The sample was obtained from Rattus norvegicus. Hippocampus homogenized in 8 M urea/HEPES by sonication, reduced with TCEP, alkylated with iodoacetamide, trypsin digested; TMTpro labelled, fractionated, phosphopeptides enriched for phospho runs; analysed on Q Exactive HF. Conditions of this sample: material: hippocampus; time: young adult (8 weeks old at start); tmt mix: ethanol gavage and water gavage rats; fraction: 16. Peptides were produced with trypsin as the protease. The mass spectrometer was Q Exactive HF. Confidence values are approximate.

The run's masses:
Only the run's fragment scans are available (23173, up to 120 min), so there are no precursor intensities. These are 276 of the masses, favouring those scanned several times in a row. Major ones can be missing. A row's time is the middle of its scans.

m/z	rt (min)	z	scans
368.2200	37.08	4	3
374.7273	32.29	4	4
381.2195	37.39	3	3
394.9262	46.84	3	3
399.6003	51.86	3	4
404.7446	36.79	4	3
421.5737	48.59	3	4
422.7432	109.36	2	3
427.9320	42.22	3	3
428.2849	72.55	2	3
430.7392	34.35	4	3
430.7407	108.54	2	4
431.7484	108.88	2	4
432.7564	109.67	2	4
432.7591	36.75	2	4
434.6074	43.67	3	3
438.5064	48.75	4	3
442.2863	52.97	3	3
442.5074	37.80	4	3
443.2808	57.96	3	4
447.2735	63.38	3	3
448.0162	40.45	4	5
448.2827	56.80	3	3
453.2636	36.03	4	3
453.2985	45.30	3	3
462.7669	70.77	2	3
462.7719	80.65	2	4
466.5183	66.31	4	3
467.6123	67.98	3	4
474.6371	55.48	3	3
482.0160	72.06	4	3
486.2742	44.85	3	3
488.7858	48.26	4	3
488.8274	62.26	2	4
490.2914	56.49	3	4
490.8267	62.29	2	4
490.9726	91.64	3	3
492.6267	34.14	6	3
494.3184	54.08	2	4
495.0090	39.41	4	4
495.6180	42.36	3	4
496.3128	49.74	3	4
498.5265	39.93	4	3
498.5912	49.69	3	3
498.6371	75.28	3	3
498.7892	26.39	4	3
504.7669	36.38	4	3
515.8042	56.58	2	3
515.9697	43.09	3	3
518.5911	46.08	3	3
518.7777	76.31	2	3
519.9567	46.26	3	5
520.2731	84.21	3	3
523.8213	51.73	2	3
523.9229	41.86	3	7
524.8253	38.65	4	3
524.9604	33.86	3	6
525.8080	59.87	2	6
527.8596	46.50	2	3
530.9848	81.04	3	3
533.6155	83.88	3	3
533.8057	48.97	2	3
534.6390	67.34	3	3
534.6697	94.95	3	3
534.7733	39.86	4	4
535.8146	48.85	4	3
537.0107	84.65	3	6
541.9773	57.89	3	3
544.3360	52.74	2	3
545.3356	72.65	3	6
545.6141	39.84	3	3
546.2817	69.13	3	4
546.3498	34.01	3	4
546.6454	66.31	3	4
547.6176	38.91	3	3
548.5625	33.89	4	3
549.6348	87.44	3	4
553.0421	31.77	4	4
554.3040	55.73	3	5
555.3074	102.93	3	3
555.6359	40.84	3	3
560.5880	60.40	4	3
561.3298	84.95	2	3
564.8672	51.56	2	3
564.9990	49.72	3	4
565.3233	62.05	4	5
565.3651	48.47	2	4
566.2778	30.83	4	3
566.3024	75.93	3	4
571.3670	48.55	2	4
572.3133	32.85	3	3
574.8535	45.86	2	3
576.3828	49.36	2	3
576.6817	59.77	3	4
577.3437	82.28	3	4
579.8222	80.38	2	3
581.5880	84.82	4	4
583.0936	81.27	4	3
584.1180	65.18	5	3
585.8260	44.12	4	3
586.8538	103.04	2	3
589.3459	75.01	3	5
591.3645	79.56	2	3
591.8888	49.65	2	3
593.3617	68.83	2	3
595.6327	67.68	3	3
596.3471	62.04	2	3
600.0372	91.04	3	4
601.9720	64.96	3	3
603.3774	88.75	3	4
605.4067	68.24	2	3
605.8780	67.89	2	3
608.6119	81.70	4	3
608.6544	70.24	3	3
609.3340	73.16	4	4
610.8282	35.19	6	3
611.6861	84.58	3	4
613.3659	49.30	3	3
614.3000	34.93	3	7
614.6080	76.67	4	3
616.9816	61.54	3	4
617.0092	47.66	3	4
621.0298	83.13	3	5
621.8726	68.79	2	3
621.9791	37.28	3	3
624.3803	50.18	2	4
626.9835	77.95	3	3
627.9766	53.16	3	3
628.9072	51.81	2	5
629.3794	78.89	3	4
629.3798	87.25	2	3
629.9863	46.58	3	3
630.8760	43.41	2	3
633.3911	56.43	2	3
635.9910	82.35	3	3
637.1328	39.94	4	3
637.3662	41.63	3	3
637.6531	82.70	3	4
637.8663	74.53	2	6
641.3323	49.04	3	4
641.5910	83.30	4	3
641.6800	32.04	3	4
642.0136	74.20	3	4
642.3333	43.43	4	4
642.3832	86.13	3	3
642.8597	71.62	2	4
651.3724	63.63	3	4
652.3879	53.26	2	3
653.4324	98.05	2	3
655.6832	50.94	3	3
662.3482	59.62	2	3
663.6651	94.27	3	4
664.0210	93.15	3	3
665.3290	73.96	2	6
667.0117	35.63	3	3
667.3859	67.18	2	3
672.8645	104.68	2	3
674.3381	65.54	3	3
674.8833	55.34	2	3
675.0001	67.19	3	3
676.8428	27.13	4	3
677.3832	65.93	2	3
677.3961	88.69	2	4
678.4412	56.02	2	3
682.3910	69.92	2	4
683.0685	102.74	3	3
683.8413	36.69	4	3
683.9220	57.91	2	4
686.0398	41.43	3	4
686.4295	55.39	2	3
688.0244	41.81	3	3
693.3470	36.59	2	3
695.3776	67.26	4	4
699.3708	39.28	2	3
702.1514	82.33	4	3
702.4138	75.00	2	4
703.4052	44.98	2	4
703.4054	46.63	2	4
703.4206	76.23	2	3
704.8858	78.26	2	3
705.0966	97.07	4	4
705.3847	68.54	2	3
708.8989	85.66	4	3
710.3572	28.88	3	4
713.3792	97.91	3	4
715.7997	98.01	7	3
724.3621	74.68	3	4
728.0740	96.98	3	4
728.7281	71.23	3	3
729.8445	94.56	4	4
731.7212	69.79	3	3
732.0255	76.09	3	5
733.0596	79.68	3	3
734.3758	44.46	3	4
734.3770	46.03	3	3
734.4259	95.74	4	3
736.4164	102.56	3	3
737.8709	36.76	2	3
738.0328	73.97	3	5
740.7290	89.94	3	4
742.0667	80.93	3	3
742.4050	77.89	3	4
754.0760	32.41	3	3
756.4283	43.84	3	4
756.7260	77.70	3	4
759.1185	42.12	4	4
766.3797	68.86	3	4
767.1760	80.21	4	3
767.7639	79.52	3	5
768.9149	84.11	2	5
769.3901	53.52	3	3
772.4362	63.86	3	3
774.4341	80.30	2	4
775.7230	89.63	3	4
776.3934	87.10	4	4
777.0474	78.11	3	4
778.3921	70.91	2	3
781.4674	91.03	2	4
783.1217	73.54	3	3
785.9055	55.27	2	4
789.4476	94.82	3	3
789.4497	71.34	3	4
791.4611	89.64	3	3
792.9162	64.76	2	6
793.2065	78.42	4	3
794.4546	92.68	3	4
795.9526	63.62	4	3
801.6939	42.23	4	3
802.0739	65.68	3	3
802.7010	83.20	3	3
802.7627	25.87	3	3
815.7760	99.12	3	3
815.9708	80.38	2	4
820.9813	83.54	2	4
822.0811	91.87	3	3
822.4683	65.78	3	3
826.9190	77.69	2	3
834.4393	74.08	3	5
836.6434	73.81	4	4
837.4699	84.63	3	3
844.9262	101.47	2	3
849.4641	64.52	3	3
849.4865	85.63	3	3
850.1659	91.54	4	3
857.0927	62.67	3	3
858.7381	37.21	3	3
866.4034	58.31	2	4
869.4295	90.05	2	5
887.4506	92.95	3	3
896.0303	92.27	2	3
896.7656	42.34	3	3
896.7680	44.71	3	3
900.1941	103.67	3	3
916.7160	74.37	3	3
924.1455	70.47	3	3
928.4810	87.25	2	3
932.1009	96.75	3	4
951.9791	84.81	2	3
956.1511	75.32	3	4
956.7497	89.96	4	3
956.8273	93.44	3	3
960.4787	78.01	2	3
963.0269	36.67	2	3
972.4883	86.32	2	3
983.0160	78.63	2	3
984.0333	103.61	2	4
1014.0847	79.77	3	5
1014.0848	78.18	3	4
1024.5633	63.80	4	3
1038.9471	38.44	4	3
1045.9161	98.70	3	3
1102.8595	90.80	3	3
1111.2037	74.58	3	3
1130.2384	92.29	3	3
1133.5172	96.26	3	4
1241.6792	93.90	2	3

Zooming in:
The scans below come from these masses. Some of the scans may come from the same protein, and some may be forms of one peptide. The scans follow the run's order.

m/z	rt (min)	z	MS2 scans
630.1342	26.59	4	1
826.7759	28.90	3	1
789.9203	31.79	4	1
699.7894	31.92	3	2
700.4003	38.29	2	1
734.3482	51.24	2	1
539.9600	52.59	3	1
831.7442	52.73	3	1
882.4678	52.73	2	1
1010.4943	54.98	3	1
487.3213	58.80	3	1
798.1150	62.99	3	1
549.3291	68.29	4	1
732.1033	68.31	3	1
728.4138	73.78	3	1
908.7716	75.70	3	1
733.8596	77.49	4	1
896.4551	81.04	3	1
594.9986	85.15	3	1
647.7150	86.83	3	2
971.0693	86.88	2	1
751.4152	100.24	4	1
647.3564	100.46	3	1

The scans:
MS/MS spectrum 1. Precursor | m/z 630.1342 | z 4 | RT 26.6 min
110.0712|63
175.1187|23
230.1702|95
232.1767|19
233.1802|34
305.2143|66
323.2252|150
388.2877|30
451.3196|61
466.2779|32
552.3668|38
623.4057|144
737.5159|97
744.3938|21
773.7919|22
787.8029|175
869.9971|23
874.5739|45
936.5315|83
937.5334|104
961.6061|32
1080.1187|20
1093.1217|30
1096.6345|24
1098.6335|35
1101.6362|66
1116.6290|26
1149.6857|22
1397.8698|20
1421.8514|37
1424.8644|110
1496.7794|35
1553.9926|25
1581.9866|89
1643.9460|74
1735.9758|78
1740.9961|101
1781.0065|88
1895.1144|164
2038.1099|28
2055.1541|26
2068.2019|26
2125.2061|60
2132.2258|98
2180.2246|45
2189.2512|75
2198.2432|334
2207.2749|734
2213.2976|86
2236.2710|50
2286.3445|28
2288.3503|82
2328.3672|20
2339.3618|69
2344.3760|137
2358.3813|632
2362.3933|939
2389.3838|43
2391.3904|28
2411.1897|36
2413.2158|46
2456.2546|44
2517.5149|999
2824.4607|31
First choice: (+304.21)-K(+304.21)HSSTK(+304.21)PTDATK(+304.21)
Probability correct: 0.90
Close rivals: nothing close
Fragment annotation: 451.3196 y1 +K(+304.21), 552.3668 y2 +T, 623.4057 y3 +A, 936.5315 y6 +PTD, 1643.9460 y10, 1781.0065 y11 +H, 737.5159 b1 +(+304.21)-K(+304.21), 874.5739 b2 +H, 961.6061 b3 +S, 1149.6857 b5 +ST, 1581.9866 b6 +K(+304.21), 1895.1144 b9 +PTD, 1553.9926 a6, 2517.5149 p, 110.0712 immonium H, 305.2143 cleaved tag

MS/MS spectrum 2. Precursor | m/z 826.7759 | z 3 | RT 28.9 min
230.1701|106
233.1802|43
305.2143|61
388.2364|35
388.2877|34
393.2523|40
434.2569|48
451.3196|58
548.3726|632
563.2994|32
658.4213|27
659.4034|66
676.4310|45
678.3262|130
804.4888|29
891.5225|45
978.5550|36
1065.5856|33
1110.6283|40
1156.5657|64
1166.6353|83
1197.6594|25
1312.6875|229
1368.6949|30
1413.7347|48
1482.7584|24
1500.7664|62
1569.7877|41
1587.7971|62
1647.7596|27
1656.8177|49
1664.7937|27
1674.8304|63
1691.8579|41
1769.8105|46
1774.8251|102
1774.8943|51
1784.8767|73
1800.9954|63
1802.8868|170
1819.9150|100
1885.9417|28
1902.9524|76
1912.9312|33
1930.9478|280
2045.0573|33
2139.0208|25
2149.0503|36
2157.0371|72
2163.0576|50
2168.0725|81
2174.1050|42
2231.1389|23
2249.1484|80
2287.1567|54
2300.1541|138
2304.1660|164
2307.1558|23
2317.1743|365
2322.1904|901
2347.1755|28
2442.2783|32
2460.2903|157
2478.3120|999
First choice: (+304.21)-EEDK(+304.21)SDTSSSQQPK(+304.21)
Probability correct: 0.99
Close rivals: nothing close
Fragment annotation: 451.3196 y1 +K(+304.21), 548.3726 y2 +P, 676.4310 y3 +Q, 804.4888 y4 +Q, 891.5225 y5 +S, 978.5550 y6 +S, 1065.5856 y7 +S, 1166.6353 y8 +T, 1368.6949 y10 +SD, 1800.9954 y11 +K(+304.21), 2045.0573 y13 +ED, 434.2569 b1 +(+304.21)-E, 563.2994 b2 +E, 678.3262 b3 +D, 1110.6283 b4 +K(+304.21), 1197.6594 b5 +S, 1312.6875 b6 +D, 1413.7347 b7 +T, 1500.7664 b8 +S, 1587.7971 b9 +S, 1674.8304 b10 +S, 1802.8868 b11 +Q, 1930.9478 b12 +Q, 658.4213 y3-H2O, 659.4034 y3-NH3, 1482.7584 b8-H2O, 1569.7877 b9-H2O, 1656.8177 b10-H2O, 1784.8767 b11-H2O, 1912.9312 b12-H2O, 1774.8943 a11, 1902.9524 a12, 2478.3120 p, 305.2143 cleaved tag

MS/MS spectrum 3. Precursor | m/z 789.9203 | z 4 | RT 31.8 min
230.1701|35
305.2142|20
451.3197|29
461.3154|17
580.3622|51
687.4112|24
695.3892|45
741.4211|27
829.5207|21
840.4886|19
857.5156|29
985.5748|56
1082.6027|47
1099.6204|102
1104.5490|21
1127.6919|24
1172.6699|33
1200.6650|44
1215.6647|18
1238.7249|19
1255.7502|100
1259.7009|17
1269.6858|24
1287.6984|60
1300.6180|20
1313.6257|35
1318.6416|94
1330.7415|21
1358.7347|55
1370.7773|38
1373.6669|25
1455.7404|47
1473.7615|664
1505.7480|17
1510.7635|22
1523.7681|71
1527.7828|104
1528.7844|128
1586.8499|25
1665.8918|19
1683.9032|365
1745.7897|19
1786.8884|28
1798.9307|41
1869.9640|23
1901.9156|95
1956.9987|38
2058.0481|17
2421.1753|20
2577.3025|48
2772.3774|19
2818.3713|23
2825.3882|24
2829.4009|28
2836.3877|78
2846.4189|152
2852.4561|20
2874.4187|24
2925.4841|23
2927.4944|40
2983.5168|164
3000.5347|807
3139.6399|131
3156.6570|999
First choice: (+304.21)-RPEAVQNTSADPSEDQK(+304.21)DEK(+304.21)
Probability correct: 0.99
Close rivals: nothing close
Fragment annotation: 451.3197 y1 +K(+304.21), 580.3622 y2 +E, 695.3892 y3 +D, 1127.6919 y4 +K(+304.21), 1255.7502 y5 +Q, 1370.7773 y6 +D, 1586.8499 y8 +SE, 1683.9032 y9 +P, 1798.9307 y10 +D, 1869.9640 y11 +A, 1956.9987 y12 +S, 2058.0481 y13 +T, 461.3154 b1 +(+304.21)-R, 687.4112 b3 +PE, 857.5156 b5 +AV, 985.5748 b6 +Q, 1099.6204 b7 +N, 1200.6650 b8 +T, 1287.6984 b9 +S, 1358.7347 b10 +A, 1473.7615 b11 +D, 1786.8884 b14 +PSE, 1901.9156 b15 +D, 2577.3025 b18 +QK(+304.21)D, 1238.7249 y5-NH3, 1665.8918 y9-H2O, 741.4211 b4-NH3, 840.4886 b5-NH3, 1269.6858 b9-H2O, 1455.7404 b11-H2O, 829.5207 a5, 1172.6699 a8, 1259.7009 a9, 1330.7415 a10, 3156.6570 p, 305.2142 cleaved tag

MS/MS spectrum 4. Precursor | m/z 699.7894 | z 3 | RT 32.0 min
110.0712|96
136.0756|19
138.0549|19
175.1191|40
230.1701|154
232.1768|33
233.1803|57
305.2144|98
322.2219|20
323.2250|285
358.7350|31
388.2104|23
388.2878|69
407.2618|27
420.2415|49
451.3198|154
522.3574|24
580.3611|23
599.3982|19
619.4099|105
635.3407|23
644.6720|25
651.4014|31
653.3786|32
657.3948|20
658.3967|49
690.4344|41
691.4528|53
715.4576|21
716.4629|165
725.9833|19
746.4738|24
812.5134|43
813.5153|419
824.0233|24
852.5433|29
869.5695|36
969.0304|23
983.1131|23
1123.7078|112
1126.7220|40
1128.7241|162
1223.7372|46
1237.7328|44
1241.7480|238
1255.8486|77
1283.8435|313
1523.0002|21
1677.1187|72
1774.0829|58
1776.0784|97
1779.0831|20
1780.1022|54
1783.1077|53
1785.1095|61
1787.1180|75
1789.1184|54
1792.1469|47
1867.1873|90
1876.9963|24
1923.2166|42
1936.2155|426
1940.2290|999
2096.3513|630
First choice: (+304.21)-DK(+304.21)K(+304.21)PPPAK(+304.21)
Probability correct: 0.99
Close rivals: nothing close
Fragment annotation: 451.3198 y1 +K(+304.21), 522.3574 y2 +A, 619.4099 y3 +P, 716.4629 y4 +P, 358.7350 y4(2+), 813.5153 y5 +P, 407.2618 y5(2+), 420.2415 b1 +(+304.21)-D, 852.5433 b2 +K(+304.21), 691.4528 b4(2+) +K(+304.21)P, 824.0233 b7(2+) +PPA, 305.2144 cleaved tag

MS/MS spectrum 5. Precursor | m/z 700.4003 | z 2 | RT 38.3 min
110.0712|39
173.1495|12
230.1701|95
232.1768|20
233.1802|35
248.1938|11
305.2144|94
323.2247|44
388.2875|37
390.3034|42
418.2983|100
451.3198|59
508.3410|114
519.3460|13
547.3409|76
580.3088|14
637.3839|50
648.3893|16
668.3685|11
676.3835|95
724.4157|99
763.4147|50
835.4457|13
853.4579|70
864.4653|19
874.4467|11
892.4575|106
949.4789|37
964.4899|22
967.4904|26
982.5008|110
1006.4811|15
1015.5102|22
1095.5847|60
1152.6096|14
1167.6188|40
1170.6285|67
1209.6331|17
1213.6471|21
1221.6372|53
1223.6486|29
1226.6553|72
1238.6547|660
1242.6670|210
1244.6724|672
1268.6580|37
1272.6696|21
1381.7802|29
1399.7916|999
First choice: (+304.21)-LEESEGK(+304.21)
Probability correct: 0.99
Close rivals: nothing close
Fragment annotation: 451.3198 y1 +K(+304.21), 508.3410 y2 +G, 637.3839 y3 +E, 724.4157 y4 +S, 853.4579 y5 +E, 982.5008 y6 +E, 418.2983 b1 +(+304.21)-L, 547.3409 b2 +E, 676.3835 b3 +E, 763.4147 b4 +S, 892.4575 b5 +E, 949.4789 b6 +G, 835.4457 y5-H2O, 964.4899 y6-H2O, 874.4467 b5-H2O, 390.3034 a1, 519.3460 a2, 648.3893 a3, 864.4653 a5, 1399.7916 p, 305.2144 cleaved tag

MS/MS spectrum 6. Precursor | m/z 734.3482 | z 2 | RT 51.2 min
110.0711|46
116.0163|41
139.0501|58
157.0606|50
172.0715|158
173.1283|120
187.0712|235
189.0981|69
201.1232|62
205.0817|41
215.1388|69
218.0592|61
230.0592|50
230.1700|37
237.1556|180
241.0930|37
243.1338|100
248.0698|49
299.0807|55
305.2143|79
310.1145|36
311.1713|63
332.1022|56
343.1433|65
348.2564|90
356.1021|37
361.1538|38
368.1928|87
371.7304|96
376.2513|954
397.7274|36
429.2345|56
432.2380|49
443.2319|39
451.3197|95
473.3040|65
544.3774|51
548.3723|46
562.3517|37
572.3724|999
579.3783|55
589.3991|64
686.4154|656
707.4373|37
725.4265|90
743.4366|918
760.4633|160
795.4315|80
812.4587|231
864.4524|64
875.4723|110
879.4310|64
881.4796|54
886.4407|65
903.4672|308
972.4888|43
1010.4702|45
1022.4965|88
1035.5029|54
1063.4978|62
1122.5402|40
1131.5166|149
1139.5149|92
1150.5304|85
First choice: (+304.21)-APVNGC(+57.02)C(+57.02)SLEG
Probability correct: 0.99
Close rivals: nothing close
Fragment annotation: 205.0817 y2 +EG, 376.2513 b1 +(+304.21)-A, 473.3040 b2 +P, 572.3724 b3 +V, 686.4154 b4 +N, 743.4366 b5 +G, 903.4672 b6 +C(+57.02), 1063.4978 b7 +C(+57.02), 1150.5304 b8 +S, 187.0712 y2-H2O, 725.4265 b5-H2O, 886.4407 b6-NH3, 348.2564 a1, 544.3774 a3, 875.4723 a6, 1035.5029 a7, 1122.5402 a8, 172.0715 internal NG, 173.1283 internal SL-CO, 201.1232 internal SL, 215.1388 internal LE-CO, 218.0592 internal GC(+57.02), 230.0592 internal C(+57.02)S-H2O, 243.1338 internal LE, 248.0698 internal C(+57.02)S, 311.1713 internal PVN, 332.1022 internal NGC(+57.02), 343.1433 internal C(+57.02)SL-H2O, 361.1538 internal C(+57.02)SL, 368.1928 internal PVNG, 305.2143 cleaved tag

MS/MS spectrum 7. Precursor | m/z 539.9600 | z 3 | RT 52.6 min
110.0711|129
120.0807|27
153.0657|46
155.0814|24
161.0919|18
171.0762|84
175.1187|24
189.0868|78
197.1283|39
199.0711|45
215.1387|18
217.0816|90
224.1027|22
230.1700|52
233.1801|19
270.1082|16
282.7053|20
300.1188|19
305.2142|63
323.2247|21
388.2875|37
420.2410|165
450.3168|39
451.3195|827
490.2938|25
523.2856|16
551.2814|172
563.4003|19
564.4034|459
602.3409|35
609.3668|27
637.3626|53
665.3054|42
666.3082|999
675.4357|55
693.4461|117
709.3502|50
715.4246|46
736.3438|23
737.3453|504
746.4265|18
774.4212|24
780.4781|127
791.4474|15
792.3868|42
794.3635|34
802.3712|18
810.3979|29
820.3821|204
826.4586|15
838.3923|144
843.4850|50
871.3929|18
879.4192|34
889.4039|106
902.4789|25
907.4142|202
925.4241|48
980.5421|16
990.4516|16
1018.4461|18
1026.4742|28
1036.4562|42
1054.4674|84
First choice: (+304.21)-DMDATSELK(+304.21)
Probability correct: 0.99
Close rivals: nothing close
Fragment annotation: 451.3195 y1 +K(+304.21), 564.4034 y2 +L, 282.7053 y2(2+), 693.4461 y3 +E, 780.4781 y4 +S, 420.2410 b1 +(+304.21)-D, 551.2814 b2 +M, 666.3082 b3 +D, 737.3453 b4 +A, 838.3923 b5 +T, 925.4241 b6 +S, 1054.4674 b7 +E, 675.4357 y3-H2O, 820.3821 b5-H2O, 907.4142 b6-H2O, 1036.4562 b7-H2O, 523.2856 a2, 709.3502 a4, 810.3979 a5, 1026.4742 a7, 161.0919 internal TS-CO, 171.0762 internal TS-H2O, 189.0868 internal TS, 199.0711 internal SE-H2O, 217.0816 internal SE, 305.2142 cleaved tag

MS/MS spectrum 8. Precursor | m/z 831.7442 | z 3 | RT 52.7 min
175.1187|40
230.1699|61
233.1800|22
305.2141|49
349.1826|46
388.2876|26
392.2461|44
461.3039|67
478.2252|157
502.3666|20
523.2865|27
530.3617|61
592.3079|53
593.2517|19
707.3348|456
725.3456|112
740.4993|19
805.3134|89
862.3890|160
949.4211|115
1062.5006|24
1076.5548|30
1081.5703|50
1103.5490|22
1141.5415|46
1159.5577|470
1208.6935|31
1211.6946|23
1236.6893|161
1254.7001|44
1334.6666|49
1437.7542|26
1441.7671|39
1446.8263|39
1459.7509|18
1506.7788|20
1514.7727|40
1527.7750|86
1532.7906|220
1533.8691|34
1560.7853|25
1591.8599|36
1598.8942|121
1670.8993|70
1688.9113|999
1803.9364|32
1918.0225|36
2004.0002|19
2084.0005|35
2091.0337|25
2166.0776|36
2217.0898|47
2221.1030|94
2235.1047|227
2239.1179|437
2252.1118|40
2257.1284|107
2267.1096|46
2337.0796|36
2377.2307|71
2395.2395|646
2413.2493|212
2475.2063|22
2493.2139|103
First choice: (+304.21)-SMS(+79.97)DPK(+304.21)PLSPTADESSR
Probability correct: 0.99
Close rivals: nothing close
Fragment annotation: 175.1187 y1 +R, 349.1826 y3 +SS, 478.2252 y4 +E, 593.2517 y5 +D, 862.3890 y8 +PTA, 949.4211 y9 +S, 1062.5006 y10 +L, 1159.5577 y11 +P, 1591.8599 y12 +K(+304.21), 1688.9113 y13 +P, 1803.9364 y14 +D, 392.2461 b1 +(+304.21)-S, 523.2865 b2 +M, 805.3134 b4 +S(+79.97)D, 1334.6666 b6 +PK(+304.21), 1141.5415 y11-H2O, 1670.8993 y13-H2O, 2004.0002 y16-H3PO4, 592.3079 b3-H3PO4, 707.3348 b4-H3PO4, 1236.6893 b6-H3PO4, 1446.8263 b8-H3PO4, 1527.7750 b8-NH3, 1533.8691 b9-H3PO4, 1918.0225 b13-H3PO4, 2493.2139 p, 502.3666 internal PK(+304.21)-CO, 530.3617 internal PK(+304.21), 740.4993 internal PK(+304.21)PL, 305.2141 cleaved tag

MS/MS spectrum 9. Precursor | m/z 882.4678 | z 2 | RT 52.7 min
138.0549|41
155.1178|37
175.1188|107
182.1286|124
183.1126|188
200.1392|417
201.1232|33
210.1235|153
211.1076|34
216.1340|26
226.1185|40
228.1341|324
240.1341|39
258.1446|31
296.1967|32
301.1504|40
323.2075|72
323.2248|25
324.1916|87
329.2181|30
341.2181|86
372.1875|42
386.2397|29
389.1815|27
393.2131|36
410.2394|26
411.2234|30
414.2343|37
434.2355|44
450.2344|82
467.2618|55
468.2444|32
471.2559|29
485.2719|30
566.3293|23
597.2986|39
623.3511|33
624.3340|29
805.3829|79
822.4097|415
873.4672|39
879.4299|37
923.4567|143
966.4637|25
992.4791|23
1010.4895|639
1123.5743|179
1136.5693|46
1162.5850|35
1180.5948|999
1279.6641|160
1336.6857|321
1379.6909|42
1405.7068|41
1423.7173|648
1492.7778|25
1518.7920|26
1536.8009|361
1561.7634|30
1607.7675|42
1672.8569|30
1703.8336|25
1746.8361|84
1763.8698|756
First choice: QVISGVGISTPQYSTAR
Probability correct: 0.99
Close rivals: nothing close
Fragment annotation: 175.1188 y1 +R, 434.2355 y4 +STA, 597.2986 y5 +Y, 822.4097 y7 +PQ, 923.4567 y8 +T, 1010.4895 y9 +S, 1123.5743 y10 +I, 1180.5948 y11 +G, 1279.6641 y12 +V, 1336.6857 y13 +G, 1423.7173 y14 +S, 1536.8009 y15 +I, 228.1341 b2 +QV, 341.2181 b3 +I, 485.2719 b5 +SG, 1518.7920 b15, 805.3829 y7-NH3, 992.4791 y9-H2O, 1162.5850 y11-H2O, 1405.7068 y14-H2O, 210.1235 b2-H2O, 211.1076 b2-NH3, 323.2075 b3-H2O, 324.1916 b3-NH3, 410.2394 b4-H2O, 411.2234 b4-NH3, 467.2618 b5-H2O, 468.2444 b5-NH3, 566.3293 b6-H2O, 623.3511 b7-H2O, 624.3340 b7-NH3, 200.1392 a2, 873.4672 p-H2O(2+), 183.1126 internal IS-H2O, 201.1232 internal IS, 226.1185 internal PQ, 240.1341 internal ISG-H2O, 258.1446 internal ISG, 301.1504 internal SGVG, 389.1815 internal PQY

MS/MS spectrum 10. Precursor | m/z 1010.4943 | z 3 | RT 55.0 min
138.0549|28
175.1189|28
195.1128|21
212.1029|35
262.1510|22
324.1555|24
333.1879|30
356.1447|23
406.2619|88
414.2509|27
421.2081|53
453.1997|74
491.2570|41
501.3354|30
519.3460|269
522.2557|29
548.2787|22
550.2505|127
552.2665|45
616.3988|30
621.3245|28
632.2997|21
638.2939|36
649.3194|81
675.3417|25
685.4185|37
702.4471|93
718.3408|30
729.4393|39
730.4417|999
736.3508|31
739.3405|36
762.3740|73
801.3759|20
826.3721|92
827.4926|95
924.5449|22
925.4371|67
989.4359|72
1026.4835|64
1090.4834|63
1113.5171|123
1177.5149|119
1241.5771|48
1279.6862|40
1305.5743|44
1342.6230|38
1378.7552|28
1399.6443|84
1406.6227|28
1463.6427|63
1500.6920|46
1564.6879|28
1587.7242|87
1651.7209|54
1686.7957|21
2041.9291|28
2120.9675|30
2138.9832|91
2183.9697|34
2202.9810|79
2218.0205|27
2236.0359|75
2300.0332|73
First choice: (+304.21)-TLPNPPPEEVSTGTQSTYSTM(+15.99)GTASR
Probability correct: 0.99
Close rivals: nothing close
Fragment annotation: 175.1189 y1 +R, 262.1510 y2 +S, 333.1879 y3 +A, 491.2570 y5 +GT, 638.2939 y6 +M(+15.99), 739.3405 y7 +T, 826.3721 y8 +S, 989.4359 y9 +Y, 1090.4834 y10 +T, 1177.5149 y11 +S, 1305.5743 y12 +Q, 1406.6227 y13 +T, 1463.6427 y14 +G, 1564.6879 y15 +T, 1651.7209 y16 +S, 2202.9810 y21, 2300.0332 y22 +P, 406.2619 b1 +(+304.21)-T, 519.3460 b2 +L, 616.3988 b3 +P, 730.4417 b4 +N, 827.4926 b5 +P, 924.5449 b6 +P, 1279.6862 b9 +PEE, 1378.7552 b10 +V, 675.3417 y7-CH4SO, 762.3740 y8-CH4SO, 925.4371 y9-CH4SO, 1026.4835 y10-CH4SO, 1113.5171 y11-CH4SO, 1241.5771 y12-CH4SO, 1342.6230 y13-CH4SO, 1399.6443 y14-CH4SO, 1500.6920 y15-CH4SO, 1587.7242 y16-CH4SO, 1686.7957 y17-CH4SO, 2041.9291 y20-CH4SO, 2138.9832 y21-CH4SO, 2236.0359 y22-CH4SO, 501.3354 b2-H2O, 702.4471 a4, 195.1128 internal PP, 212.1029 internal PN, 324.1555 internal PPE, 356.1447 internal PEE, 421.2081 internal PPPE, 453.1997 internal PPEE, 550.2505 internal PPPEE, 552.2665 internal PPEEV, 632.2997 internal PNPPPE, 649.3194 internal PPPEEV

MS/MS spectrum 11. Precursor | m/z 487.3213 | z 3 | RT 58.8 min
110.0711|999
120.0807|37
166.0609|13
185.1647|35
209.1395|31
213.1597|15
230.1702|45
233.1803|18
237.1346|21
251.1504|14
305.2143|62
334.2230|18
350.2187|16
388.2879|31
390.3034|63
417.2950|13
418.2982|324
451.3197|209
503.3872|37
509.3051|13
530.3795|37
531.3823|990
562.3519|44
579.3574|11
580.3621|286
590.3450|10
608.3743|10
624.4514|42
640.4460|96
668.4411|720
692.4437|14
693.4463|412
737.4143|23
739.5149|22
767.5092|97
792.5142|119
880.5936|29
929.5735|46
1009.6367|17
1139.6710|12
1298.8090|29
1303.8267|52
First choice: (+304.21)-IIHVLEK(+304.21)
Probability correct: 0.99
Close rivals: nothing close
Fragment annotation: 451.3197 y1 +K(+304.21), 580.3621 y2 +E, 693.4463 y3 +L, 792.5142 y4 +V, 929.5735 y5 +H, 418.2982 b1 +(+304.21)-I, 531.3823 b2 +I, 668.4411 b3 +H, 767.5092 b4 +V, 880.5936 b5 +L, 1009.6367 b6 +E, 562.3519 y2-H2O, 390.3034 a1, 503.3872 a2, 640.4460 a3, 739.5149 a4, 185.1647 internal VL-CO, 209.1395 internal HV-CO, 213.1597 internal VL, 237.1346 internal HV, 251.1504 internal IH, 350.2187 internal IHV, 110.0711 immonium H, 305.2143 cleaved tag

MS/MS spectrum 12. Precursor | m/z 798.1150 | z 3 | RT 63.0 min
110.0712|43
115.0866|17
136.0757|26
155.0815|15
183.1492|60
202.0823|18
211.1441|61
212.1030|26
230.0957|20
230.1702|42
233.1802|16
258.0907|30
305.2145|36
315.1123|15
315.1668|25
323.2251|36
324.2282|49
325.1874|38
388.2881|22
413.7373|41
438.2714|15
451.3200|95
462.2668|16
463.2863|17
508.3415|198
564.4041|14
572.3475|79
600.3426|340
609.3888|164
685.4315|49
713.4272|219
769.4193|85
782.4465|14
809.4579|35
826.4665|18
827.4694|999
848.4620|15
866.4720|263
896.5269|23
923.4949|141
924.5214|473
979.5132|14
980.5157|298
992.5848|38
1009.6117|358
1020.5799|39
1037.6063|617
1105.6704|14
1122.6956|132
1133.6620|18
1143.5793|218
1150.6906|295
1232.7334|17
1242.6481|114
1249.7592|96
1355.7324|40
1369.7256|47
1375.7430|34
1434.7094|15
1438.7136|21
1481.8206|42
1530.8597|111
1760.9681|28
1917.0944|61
First choice: (+304.21)-TGHINPLIVYGGPC(+57.02)TGK(+304.21)
Probability correct: 0.99
Close rivals: nothing close
Fragment annotation: 451.3200 y1 +K(+304.21), 508.3415 y2 +G, 609.3888 y3 +T, 769.4193 y4 +C(+57.02), 866.4720 y5 +P, 923.4949 y6 +G, 980.5157 y7 +G, 1143.5793 y8 +Y, 1242.6481 y9 +V, 1355.7324 y10 +I, 463.2863 b2 +(+304.21)-TG, 600.3426 b3 +H, 713.4272 b4 +I, 827.4694 b5 +N, 924.5214 b6 +P, 1037.6063 b7 +L, 1150.6906 b8 +I, 1249.7592 b9 +V, 848.4620 y5-H2O, 809.4579 b5-H2O, 1020.5799 b7-NH3, 1133.6620 b8-NH3, 1232.7334 b9-NH3, 572.3475 a3, 685.4315 a4, 896.5269 a6, 1009.6117 a7, 1122.6956 a8, 155.0815 internal GP, 183.1492 internal PL-CO, 211.1441 internal PL, 212.1030 internal NP, 230.0957 internal PC(+57.02)-CO, 258.0907 internal PC(+57.02), 315.1123 internal GPC(+57.02), 324.2282 internal PLI, 325.1874 internal INP, 438.2714 internal INPL, 110.0712 immonium H, 136.0757 immonium Y, 305.2145 cleaved tag

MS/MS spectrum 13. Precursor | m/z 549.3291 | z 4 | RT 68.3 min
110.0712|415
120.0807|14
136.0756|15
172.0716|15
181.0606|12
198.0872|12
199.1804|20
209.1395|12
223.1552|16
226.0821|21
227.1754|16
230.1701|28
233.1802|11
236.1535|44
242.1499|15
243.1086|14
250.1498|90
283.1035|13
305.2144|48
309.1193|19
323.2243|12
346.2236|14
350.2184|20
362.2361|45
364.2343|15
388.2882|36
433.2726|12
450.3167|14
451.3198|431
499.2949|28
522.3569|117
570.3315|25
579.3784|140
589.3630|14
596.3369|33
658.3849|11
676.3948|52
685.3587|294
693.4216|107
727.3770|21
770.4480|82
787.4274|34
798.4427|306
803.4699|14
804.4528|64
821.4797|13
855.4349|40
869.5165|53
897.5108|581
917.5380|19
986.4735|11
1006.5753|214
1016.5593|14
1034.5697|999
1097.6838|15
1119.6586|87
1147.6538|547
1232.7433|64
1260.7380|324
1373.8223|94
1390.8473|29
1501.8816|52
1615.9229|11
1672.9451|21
First choice: (+304.21)-GHADIVHLLLQNGAK(+304.21)
Probability correct: 0.99
Close rivals: nothing close
Fragment annotation: 451.3198 y1 +K(+304.21), 522.3569 y2 +A, 579.3784 y3 +G, 693.4216 y4 +N, 821.4797 y5 +Q, 433.2726 y9(3+), 362.2361 b1 +(+304.21)-G, 499.2949 b2 +H, 250.1498 b2(2+), 570.3315 b3 +A, 685.3587 b4 +D, 798.4427 b5 +I, 897.5108 b6 +V, 1034.5697 b7 +H, 1147.6538 b8 +L, 1260.7380 b9 +L, 1373.8223 b10 +L, 1501.8816 b11 +Q, 1615.9229 b12 +N, 1672.9451 b13 +G, 676.3948 y4-NH3, 804.4528 y5-NH3, 917.5380 y6-NH3, 1016.5593 b7-H2O, 770.4480 a5, 869.5165 a6, 1006.5753 a7, 1119.6586 a8, 1232.7433 a9, 172.0716 internal NG, 199.1804 internal LL-CO, 227.1754 internal LL, 242.1499 internal LQ, 243.1086 internal QN, 350.2184 internal IVH, 364.2343 internal HLL, 110.0712 immonium H, 305.2144 cleaved tag

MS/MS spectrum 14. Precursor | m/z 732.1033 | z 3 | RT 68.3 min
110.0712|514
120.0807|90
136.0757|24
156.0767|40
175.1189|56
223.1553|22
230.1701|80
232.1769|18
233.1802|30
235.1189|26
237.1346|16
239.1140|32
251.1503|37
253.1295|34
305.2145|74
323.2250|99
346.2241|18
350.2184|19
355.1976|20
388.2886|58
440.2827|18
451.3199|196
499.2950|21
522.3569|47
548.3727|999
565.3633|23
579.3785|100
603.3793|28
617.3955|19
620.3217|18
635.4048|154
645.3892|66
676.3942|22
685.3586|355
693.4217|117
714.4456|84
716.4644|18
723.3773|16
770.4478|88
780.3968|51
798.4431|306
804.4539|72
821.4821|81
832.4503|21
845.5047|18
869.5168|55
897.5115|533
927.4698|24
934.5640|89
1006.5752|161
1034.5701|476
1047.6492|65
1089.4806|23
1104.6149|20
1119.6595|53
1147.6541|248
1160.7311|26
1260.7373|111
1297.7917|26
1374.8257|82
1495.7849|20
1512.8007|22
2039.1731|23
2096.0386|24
The same neutral mass as scan 13, at another charge and at about the same time. The peaks in common include that scan's b7, b8, b9, y1, y2, y3, y4 and y5.
First choice: (+304.21)-GHADIVHLLLQNGAK(+304.21)
Probability correct: 0.99
Close rivals: nothing close
Fragment annotation: 451.3199 y1 +K(+304.21), 522.3569 y2 +A, 579.3785 y3 +G, 693.4217 y4 +N, 821.4821 y5 +Q, 934.5640 y6 +L, 1047.6492 y7 +L, 1160.7311 y8 +L, 1297.7917 y9 +H, 499.2950 b2 +(+304.21)-GH, 685.3586 b4 +AD, 798.4431 b5 +I, 897.5115 b6 +V, 1034.5701 b7 +H, 1147.6541 b8 +L, 1260.7373 b9 +L, 676.3942 y4-NH3, 804.4539 y5-NH3, 770.4478 a5, 869.5168 a6, 1006.5752 a7, 1119.6595 a8, 223.1553 internal HL-CO, 237.1346 internal VH, 251.1503 internal HL, 350.2184 internal IVH, 110.0712 immonium H, 305.2145 cleaved tag

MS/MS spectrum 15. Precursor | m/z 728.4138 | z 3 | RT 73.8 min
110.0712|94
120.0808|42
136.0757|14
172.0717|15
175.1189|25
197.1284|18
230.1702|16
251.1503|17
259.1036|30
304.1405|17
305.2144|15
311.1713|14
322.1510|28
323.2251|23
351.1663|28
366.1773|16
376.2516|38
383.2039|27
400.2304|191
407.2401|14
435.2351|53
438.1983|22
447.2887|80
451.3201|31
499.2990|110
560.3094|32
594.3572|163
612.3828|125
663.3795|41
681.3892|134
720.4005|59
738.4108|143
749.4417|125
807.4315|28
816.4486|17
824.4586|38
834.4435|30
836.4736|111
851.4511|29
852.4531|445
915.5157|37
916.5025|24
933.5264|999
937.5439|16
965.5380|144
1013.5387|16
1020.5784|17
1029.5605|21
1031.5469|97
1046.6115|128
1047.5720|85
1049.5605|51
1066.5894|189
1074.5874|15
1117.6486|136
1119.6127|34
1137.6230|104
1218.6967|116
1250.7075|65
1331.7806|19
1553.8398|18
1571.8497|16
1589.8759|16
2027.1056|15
First choice: (+304.21)-AAFSGNLTALPSHLVPAGR
Probability correct: 0.99
Close rivals: nothing close
Fragment annotation: 175.1189 y1 +R, 400.2304 y4 +PAG, 499.2990 y5 +V, 612.3828 y6 +L, 749.4417 y7 +H, 836.4736 y8 +S, 933.5264 y9 +P, 1046.6115 y10 +L, 1117.6486 y11 +A, 1218.6967 y12 +T, 1331.7806 y13 +L, 1589.8759 y16 +SGN, 376.2516 b1 +(+304.21)-A, 447.2887 b2 +A, 594.3572 b3 +F, 681.3892 b4 +S, 738.4108 b5 +G, 852.4531 b6 +N, 965.5380 b7 +L, 1066.5894 b8 +T, 1137.6230 b9 +A, 1250.7075 b10 +L, 1571.8497 b13 +PSH, 383.2039 y4-NH3, 915.5157 y9-H2O, 916.5025 y9-NH3, 663.3795 b4-H2O, 720.4005 b5-H2O, 834.4435 b6-H2O, 1049.5605 b8-NH3, 1119.6127 b9-H2O, 1553.8398 b13-H2O, 824.4586 a6, 937.5439 a7, 172.0717 internal GN, 197.1284 internal VP, 251.1503 internal HL, 259.1036 internal SGN, 304.1405 internal PSH-H2O, 322.1510 internal PSH, 435.2351 internal LPSH, 110.0712 immonium H, 120.0808 immonium F, 305.2144 cleaved tag

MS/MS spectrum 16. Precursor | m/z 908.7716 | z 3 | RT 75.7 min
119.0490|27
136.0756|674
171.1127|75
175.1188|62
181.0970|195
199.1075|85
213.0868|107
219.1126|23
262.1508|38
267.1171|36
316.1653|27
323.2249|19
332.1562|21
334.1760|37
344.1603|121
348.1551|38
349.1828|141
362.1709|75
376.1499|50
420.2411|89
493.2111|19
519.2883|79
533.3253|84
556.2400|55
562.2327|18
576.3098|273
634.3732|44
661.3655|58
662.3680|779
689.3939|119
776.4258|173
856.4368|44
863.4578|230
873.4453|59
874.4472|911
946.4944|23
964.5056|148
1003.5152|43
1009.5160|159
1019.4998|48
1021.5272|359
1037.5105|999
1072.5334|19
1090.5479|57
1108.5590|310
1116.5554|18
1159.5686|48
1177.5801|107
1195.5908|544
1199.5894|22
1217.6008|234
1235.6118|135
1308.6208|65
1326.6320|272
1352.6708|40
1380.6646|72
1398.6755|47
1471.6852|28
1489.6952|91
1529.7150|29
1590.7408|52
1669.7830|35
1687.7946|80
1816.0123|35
First choice: (+304.21)-DLEPDYPTYMSSGTSSIGGISSR
Probability correct: 0.99
Close rivals: nothing close
Fragment annotation: 175.1188 y1 +R, 262.1508 y2 +S, 349.1828 y3 +S, 519.2883 y5 +GI, 576.3098 y6 +G, 689.3939 y7 +I, 776.4258 y8 +S, 863.4578 y9 +S, 964.5056 y10 +T, 1021.5272 y11 +G, 1108.5590 y12 +S, 1195.5908 y13 +S, 1326.6320 y14 +M, 1489.6952 y15 +Y, 1590.7408 y16 +T, 1687.7946 y17 +P, 420.2411 b1 +(+304.21)-D, 533.3253 b2 +L, 662.3680 b3 +E, 874.4472 b5 +PD, 1037.5105 b6 +Y, 1235.6118 b8 +PT, 1398.6755 b9 +Y, 1529.7150 b10 +M, 332.1562 y3-NH3, 946.4944 y10-H2O, 1003.5152 y11-H2O, 1090.5479 y12-H2O, 1177.5801 y13-H2O, 1308.6208 y14-H2O, 1471.6852 y15-H2O, 1669.7830 y17-H2O, 856.4368 b5-H2O, 1019.4998 b6-H2O, 1116.5554 b7-H2O, 1217.6008 b8-H2O, 1380.6646 b9-H2O, 634.3732 a3, 1009.5160 a6, 171.1127 internal IG, 181.0970 internal PT-H2O, 199.1075 internal PT, 213.0868 internal PD, 344.1603 internal YPT-H2O, 362.1709 internal YPT, 376.1499 internal PDY, 493.2111 internal PTYM, 136.0756 immonium Y

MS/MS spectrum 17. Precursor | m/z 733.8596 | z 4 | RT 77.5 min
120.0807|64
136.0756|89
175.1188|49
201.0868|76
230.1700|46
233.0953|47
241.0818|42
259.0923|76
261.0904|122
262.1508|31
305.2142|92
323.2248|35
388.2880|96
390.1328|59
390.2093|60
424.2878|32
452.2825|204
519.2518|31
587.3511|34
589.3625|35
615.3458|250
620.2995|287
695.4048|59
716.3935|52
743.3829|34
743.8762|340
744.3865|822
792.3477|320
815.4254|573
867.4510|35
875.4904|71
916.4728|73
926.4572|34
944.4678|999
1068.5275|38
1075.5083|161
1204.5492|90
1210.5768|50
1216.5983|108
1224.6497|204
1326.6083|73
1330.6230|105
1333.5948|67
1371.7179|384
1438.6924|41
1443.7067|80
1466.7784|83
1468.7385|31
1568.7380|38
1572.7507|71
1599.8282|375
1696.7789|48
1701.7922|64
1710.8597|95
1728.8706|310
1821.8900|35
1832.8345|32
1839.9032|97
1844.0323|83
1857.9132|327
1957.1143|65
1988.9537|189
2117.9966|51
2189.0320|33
First choice: (+304.21)-FYEAEMEELDFK(+304.21)GDTEQSR
Probability correct: 0.99
Close rivals: nothing close
Fragment annotation: 175.1188 y1 +R, 262.1508 y2 +S, 390.2093 y3 +Q, 519.2518 y4 +E, 620.2995 y5 +T, 792.3477 y7 +GD, 1224.6497 y8 +K(+304.21), 1371.7179 y9 +F, 743.8762 y10(2+) +D, 1599.8282 y11 +L, 1728.8706 y12 +E, 1857.9132 y13 +E, 1988.9537 y14 +M, 2117.9966 y15 +E, 2189.0320 y16 +A, 452.2825 b1 +(+304.21)-F, 615.3458 b2 +Y, 744.3865 b3 +E, 815.4254 b4 +A, 944.4678 b5 +E, 1075.5083 b6 +M, 1204.5492 b7 +E, 1333.5948 b8 +E, 1468.7385 y10-H2O, 1710.8597 y12-H2O, 1839.9032 y13-H2O, 926.4572 b5-H2O, 424.2878 a1, 587.3511 a2, 716.3935 a3, 916.4728 a5, 201.0868 internal EA, 233.0953 internal EM-CO, 241.0818 internal EE-H2O, 259.0923 internal EE, 261.0904 internal EM, 390.1328 internal EME, 695.4048 internal DFK(+304.21), 120.0807 immonium F, 136.0756 immonium Y, 305.2142 cleaved tag

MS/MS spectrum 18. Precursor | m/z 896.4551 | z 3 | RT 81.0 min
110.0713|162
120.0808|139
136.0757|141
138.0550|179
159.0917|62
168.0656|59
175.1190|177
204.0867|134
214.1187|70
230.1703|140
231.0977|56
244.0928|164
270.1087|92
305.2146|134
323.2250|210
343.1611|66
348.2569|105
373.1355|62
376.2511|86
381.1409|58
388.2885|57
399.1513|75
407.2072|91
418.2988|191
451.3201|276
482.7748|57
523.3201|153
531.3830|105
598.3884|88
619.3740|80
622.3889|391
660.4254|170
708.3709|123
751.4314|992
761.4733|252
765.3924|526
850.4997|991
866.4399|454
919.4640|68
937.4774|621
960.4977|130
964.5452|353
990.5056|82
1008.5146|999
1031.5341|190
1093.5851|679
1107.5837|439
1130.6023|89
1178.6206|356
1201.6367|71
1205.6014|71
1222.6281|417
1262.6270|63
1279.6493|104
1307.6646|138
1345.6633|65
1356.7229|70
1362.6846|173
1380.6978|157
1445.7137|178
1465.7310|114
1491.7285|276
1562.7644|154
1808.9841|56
First choice: (+304.21)-AFVEVNEEGTEAVAATGSTITMR
Probability correct: 0.99
Close rivals: nothing close
Fragment annotation: 175.1190 y1 +R, 407.2072 y3 +TM, 708.3709 y6 +STI, 765.3924 y7 +G, 866.4399 y8 +T, 937.4774 y9 +A, 1008.5146 y10 +A, 1107.5837 y11 +V, 1178.6206 y12 +A, 1307.6646 y13 +E, 1465.7310 y15 +GT, 376.2511 b1 +(+304.21)-A, 523.3201 b2 +F, 622.3889 b3 +V, 751.4314 b4 +E, 850.4997 b5 +V, 964.5452 b6 +N, 1093.5851 b7 +E, 1222.6281 b8 +E, 1279.6493 b9 +G, 1380.6978 b10 +T, 919.4640 y9-H2O, 990.5056 y10-H2O, 1205.6014 b8-NH3, 1262.6270 b9-NH3, 1362.6846 b10-H2O, 1491.7285 b11-H2O, 1562.7644 b12-H2O, 348.2569 a1, 214.1187 internal VN, 231.0977 internal TE, 244.0928 internal NE, 343.1611 internal EVN, 373.1355 internal NEE, 120.0808 immonium F, 305.2146 cleaved tag

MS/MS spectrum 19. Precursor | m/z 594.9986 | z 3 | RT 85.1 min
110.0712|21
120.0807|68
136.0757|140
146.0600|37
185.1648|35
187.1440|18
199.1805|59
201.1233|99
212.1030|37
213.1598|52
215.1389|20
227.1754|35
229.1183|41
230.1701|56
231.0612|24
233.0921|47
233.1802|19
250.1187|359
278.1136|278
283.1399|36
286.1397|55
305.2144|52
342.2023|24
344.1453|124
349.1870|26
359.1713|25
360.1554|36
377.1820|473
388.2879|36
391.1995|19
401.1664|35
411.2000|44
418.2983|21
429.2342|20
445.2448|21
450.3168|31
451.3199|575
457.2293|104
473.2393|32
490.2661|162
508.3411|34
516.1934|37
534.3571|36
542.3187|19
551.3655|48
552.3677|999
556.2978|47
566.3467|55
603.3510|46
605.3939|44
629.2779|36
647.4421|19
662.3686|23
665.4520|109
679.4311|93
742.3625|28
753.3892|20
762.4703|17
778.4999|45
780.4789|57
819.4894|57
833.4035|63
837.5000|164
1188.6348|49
First choice: NYVLIDDIGDITK(+304.21)
Probability correct: 0.99
Close rivals: nothing close
Fragment annotation: 451.3199 y1 +K(+304.21), 552.3677 y2 +T, 665.4520 y3 +I, 780.4789 y4 +D, 837.5000 y5 +G, 278.1136 b2 +NY, 377.1820 b3 +V, 490.2661 b4 +L, 603.3510 b5 +I, 833.4035 b7 +DD, 534.3571 y2-H2O, 647.4421 y3-H2O, 762.4703 y4-H2O, 819.4894 y5-H2O, 359.1713 b3-H2O, 360.1554 b3-NH3, 473.2393 b4-NH3, 250.1187 a2, 349.1870 a3, 185.1648 internal VL-CO, 187.1440 internal IT-CO, 199.1805 internal LI-CO, 201.1233 internal ID-CO, 213.1598 internal VL, 215.1389 internal IT, 227.1754 internal LI, 229.1183 internal ID, 231.0612 internal DD, 286.1397 internal DIG, 342.2023 internal LID, 344.1453 internal IDD, 401.1664 internal DDIG, 457.2293 internal LIDD, 136.0757 immonium Y, 305.2144 cleaved tag

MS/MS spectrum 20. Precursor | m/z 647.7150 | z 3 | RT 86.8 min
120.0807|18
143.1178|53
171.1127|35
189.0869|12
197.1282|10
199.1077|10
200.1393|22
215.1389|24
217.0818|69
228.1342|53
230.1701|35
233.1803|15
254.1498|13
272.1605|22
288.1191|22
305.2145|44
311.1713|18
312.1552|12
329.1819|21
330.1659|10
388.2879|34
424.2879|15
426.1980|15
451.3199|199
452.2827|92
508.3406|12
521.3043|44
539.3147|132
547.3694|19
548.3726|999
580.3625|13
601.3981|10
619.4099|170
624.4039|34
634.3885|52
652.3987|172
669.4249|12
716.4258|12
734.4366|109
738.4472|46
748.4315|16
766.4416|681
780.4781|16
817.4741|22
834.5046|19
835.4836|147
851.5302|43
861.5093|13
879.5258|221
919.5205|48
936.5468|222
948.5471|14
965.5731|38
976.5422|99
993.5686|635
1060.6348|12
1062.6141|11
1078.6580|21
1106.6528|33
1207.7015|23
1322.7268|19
First choice: (+304.21)-FSLNLGGITDAPK(+304.21)
Probability correct: 0.99
Close rivals: nothing close
Fragment annotation: 451.3199 y1 +K(+304.21), 548.3726 y2 +P, 619.4099 y3 +A, 734.4366 y4 +D, 835.4836 y5 +T, 1062.6141 y8 +GGI, 452.2827 b1 +(+304.21)-F, 539.3147 b2 +S, 652.3987 b3 +L, 766.4416 b4 +N, 879.5258 b5 +L, 936.5468 b6 +G, 993.5686 b7 +G, 1106.6528 b8 +I, 1207.7015 b9 +T, 1322.7268 b10 +D, 601.3981 y3-H2O, 716.4258 y4-H2O, 817.4741 y5-H2O, 521.3043 b2-H2O, 634.3885 b3-H2O, 748.4315 b4-H2O, 861.5093 b5-H2O, 919.5205 b6-NH3, 976.5422 b7-NH3, 424.2879 a1, 624.4039 a3, 738.4472 a4, 851.5302 a5, 965.5731 a7, 1078.6580 a8, 143.1178 internal LG-CO, 171.1127 internal LG, 189.0869 internal TD-CO, 197.1282 internal IT-H2O, 200.1393 internal LN-CO, 215.1389 internal IT, 217.0818 internal TD, 228.1342 internal LN, 254.1498 internal GIT-H2O, 272.1605 internal GIT, 288.1191 internal TDA, 312.1552 internal ITD-H2O, 329.1819 internal GGIT, 330.1659 internal ITD, 120.0807 immonium F, 305.2145 cleaved tag

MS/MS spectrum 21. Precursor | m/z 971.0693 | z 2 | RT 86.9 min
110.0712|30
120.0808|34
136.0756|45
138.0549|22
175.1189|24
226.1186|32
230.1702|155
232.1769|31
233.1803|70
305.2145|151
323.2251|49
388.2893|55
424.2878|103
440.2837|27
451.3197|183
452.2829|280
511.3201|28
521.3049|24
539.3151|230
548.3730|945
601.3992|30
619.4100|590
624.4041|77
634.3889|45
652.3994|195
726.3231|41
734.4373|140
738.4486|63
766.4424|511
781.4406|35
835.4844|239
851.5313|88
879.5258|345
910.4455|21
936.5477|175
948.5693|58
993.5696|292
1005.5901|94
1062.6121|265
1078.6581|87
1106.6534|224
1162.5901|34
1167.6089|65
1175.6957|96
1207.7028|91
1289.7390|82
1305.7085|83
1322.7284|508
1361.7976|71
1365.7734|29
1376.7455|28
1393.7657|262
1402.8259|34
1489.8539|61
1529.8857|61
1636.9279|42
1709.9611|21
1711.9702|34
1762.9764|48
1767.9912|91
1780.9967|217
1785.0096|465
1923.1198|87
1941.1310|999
Same neutral mass as scan 20, in a different charge state and at about the same time. Recurring here: scan 20's b9, b10, y1, y2, y3, y4, y5 and y8.
First choice: (+304.21)-FSLNLGGITDAPK(+304.21)
Probability correct: 0.99
Close rivals: nothing close
Fragment annotation: 451.3197 y1 +K(+304.21), 548.3730 y2 +P, 619.4100 y3 +A, 734.4373 y4 +D, 835.4844 y5 +T, 948.5693 y6 +I, 1005.5901 y7 +G, 1062.6121 y8 +G, 1175.6957 y9 +L, 1289.7390 y10 +N, 1402.8259 y11 +L, 1489.8539 y12 +S, 452.2829 b1 +(+304.21)-F, 539.3151 b2 +S, 652.3994 b3 +L, 766.4424 b4 +N, 879.5258 b5 +L, 936.5477 b6 +G, 993.5696 b7 +G, 1106.6534 b8 +I, 1207.7028 b9 +T, 1322.7284 b10 +D, 1393.7657 b11 +A, 601.3992 y3-H2O, 521.3049 b2-H2O, 634.3889 b3-H2O, 1305.7085 b10-NH3, 1376.7455 b11-NH3, 424.2878 a1, 511.3201 a2, 624.4041 a3, 738.4486 a4, 851.5313 a5, 1078.6581 a8, 1365.7734 a11, 1941.1310 p, 120.0808 immonium F, 305.2145 cleaved tag

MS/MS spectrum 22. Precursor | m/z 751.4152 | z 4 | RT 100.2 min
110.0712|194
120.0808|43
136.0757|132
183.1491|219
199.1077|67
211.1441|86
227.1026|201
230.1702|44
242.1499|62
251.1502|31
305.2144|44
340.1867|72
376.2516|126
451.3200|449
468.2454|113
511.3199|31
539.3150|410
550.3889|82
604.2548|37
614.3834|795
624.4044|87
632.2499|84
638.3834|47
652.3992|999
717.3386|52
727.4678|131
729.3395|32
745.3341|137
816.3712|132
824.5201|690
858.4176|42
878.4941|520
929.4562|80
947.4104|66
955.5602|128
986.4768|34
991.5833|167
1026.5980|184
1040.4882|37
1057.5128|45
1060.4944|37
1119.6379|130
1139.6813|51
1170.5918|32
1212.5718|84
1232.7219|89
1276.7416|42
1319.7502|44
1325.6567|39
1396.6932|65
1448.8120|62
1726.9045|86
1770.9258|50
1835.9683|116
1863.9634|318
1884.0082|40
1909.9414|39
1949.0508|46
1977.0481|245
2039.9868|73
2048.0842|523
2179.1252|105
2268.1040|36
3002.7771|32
First choice: (+304.21)-AYIPELQISFMEHIAMPIYK(+304.21)
Probability correct: 0.99
Close rivals: nothing close
Fragment annotation: 451.3200 y1 +K(+304.21), 614.3834 y2 +Y, 727.4678 y3 +I, 824.5201 y4 +P, 955.5602 y5 +M, 1026.5980 y6 +A, 1139.6813 y7 +I, 1276.7416 y8 +H, 1770.9258 y12, 1884.0082 y13 +I, 376.2516 b1 +(+304.21)-A, 539.3150 b2 +Y, 652.3992 b3 +I, 878.4941 b5 +PE, 991.5833 b6 +L, 1119.6379 b7 +Q, 1232.7219 b8 +I, 1319.7502 b9 +S, 1726.9045 b12 +FME, 1863.9634 b13 +H, 1977.0481 b14 +I, 2048.0842 b15 +A, 2179.1252 b16 +M, 1448.8120 b10-H2O, 511.3199 a2, 624.4044 a3, 1835.9683 a13, 1949.0508 a14, 183.1491 internal IP-CO, 199.1077 internal PE-CO, 211.1441 internal IP, 227.1026 internal PE, 242.1499 internal LQ, 251.1502 internal HI, 340.1867 internal IPE, 468.2454 internal PELQ, 110.0712 immonium H, 120.0808 immonium F, 136.0757 immonium Y, 305.2144 cleaved tag

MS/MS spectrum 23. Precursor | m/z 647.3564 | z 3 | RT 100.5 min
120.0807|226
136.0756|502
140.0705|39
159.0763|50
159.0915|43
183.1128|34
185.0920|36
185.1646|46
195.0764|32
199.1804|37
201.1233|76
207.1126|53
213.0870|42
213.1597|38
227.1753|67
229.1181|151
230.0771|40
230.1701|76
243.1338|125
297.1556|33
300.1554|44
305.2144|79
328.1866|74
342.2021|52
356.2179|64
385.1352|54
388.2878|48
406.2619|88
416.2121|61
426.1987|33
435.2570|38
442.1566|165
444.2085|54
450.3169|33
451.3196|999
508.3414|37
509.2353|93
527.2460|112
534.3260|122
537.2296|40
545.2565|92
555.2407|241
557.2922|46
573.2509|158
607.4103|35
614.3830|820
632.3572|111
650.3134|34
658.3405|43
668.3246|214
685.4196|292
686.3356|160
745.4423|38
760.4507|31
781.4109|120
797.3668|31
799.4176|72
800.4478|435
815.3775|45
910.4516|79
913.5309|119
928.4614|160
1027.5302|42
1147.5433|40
First choice: ETGDGIILEVLDAYK(+304.21)
Probability correct: 0.99
Close rivals: nothing close
Fragment annotation: 451.3196 y1 +K(+304.21), 614.3830 y2 +Y, 685.4196 y3 +A, 800.4478 y4 +D, 913.5309 y5 +L, 573.2509 b6, 686.3356 b7 +I, 799.4176 b8 +L, 928.4614 b9 +E, 1027.5302 b10 +V, 760.4507 y11-H2O(2+), 213.0870 b2-H2O, 385.1352 b4-H2O, 442.1566 b5-H2O, 555.2407 b6-H2O, 668.3246 b7-H2O, 781.4109 b8-H2O, 910.4516 b9-H2O, 545.2565 a6, 658.3405 a7, 159.0763 internal TG, 185.1646 internal VL-CO, 199.1804 internal II-CO, 201.1233 internal EV-CO, 213.1597 internal VL, 227.1753 internal II, 229.1181 internal EV, 230.0771 internal GDG, 243.1338 internal LE, 300.1554 internal LDA, 328.1866 internal VLD, 342.2021 internal LEV, 356.2179 internal ILE, 136.0756 immonium Y, 305.2144 cleaved tag

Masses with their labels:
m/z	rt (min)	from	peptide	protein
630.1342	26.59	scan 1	(+304.21)-K(+304.21)HSSTK(+304.21)PTDATK(+304.21)	a variant or close relative of Pclo
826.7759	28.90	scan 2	(+304.21)-EEDK(+304.21)SDTSSSQQPK(+304.21)	Pclo
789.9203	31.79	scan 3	(+304.21)-RPEAVQNTSADPSEDQK(+304.21)DEK(+304.21)	Pde2a
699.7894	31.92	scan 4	(+304.21)-DK(+304.21)K(+304.21)PPPAK(+304.21)	Pclo
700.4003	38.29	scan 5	(+304.21)-LEESEGK(+304.21)	Pclo
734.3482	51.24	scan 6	(+304.21)-APVNGC(+57.02)C(+57.02)SLEG	Pde2a
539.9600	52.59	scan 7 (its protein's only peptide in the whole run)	(+304.21)-DMDATSELK(+304.21)	Mmgt1 (rests on one peptide)
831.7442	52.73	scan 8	(+304.21)-SMS(+79.97)DPK(+304.21)PLSPTADESSR	Pclo
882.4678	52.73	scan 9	QVISGVGISTPQYSTAR	Pclo
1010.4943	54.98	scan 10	(+304.21)-TLPNPPPEEVSTGTQSTYSTM(+15.99)GTASR	Pclo
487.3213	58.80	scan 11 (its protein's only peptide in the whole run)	(+304.21)-IIHVLEK(+304.21)	Bag4 (rests on one peptide)
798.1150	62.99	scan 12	(+304.21)-TGHINPLIVYGGPC(+57.02)TGK(+304.21)	Nwd2
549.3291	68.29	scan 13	(+304.21)-GHADIVHLLLQNGAK(+304.21)	Kidins220
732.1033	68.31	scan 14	(+304.21)-GHADIVHLLLQNGAK(+304.21)	Kidins220
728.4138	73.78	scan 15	(+304.21)-AAFSGNLTALPSHLVPAGR	Nwd2
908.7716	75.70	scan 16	(+304.21)-DLEPDYPTYMSSGTSSIGGISSR	Pclo
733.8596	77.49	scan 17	(+304.21)-FYEAEMEELDFK(+304.21)GDTEQSR	Serpinb6a
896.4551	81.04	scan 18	(+304.21)-AFVEVNEEGTEAVAATGSTITMR	Serpinb6a
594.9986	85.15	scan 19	NYVLIDDIGDITK(+304.21)	Pclo
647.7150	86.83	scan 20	(+304.21)-FSLNLGGITDAPK(+304.21)	Pclo
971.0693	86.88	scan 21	(+304.21)-FSLNLGGITDAPK(+304.21)	Pclo
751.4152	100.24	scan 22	(+304.21)-AYIPELQISFMEHIAMPIYK(+304.21)	Pde2a
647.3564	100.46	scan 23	ETGDGIILEVLDAYK(+304.21)	Pclo

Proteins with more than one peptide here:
- Scans 1, 2, 4, 5, 8, 9, 10, 16, 19, 20, 21 and 23: 11 peptides of Protein piccolo (Pclo, Q9JKS6) or of its close relatives.
- Scans 3, 6 and 22: 3 peptides of cGMP-dependent 3',5'-cyclic phosphodiesterase (Pde2a, Q01062). These scans cover residues 189-208, 841-860 and 918-928 of its 928 residues.
- Scans 12 and 15: 2 peptides of NACHT and WD repeat domain containing 2 (Nwd2, A0A0G2JZT1). These scans cover residues 21-39 and 418-434 of its 1754 residues.
- Scans 17 and 18: 2 peptides of Serpin B6 (Serpinb6a, A0ABK0LM84). These scans cover residues 179-197 and 386-408 of its 443 residues.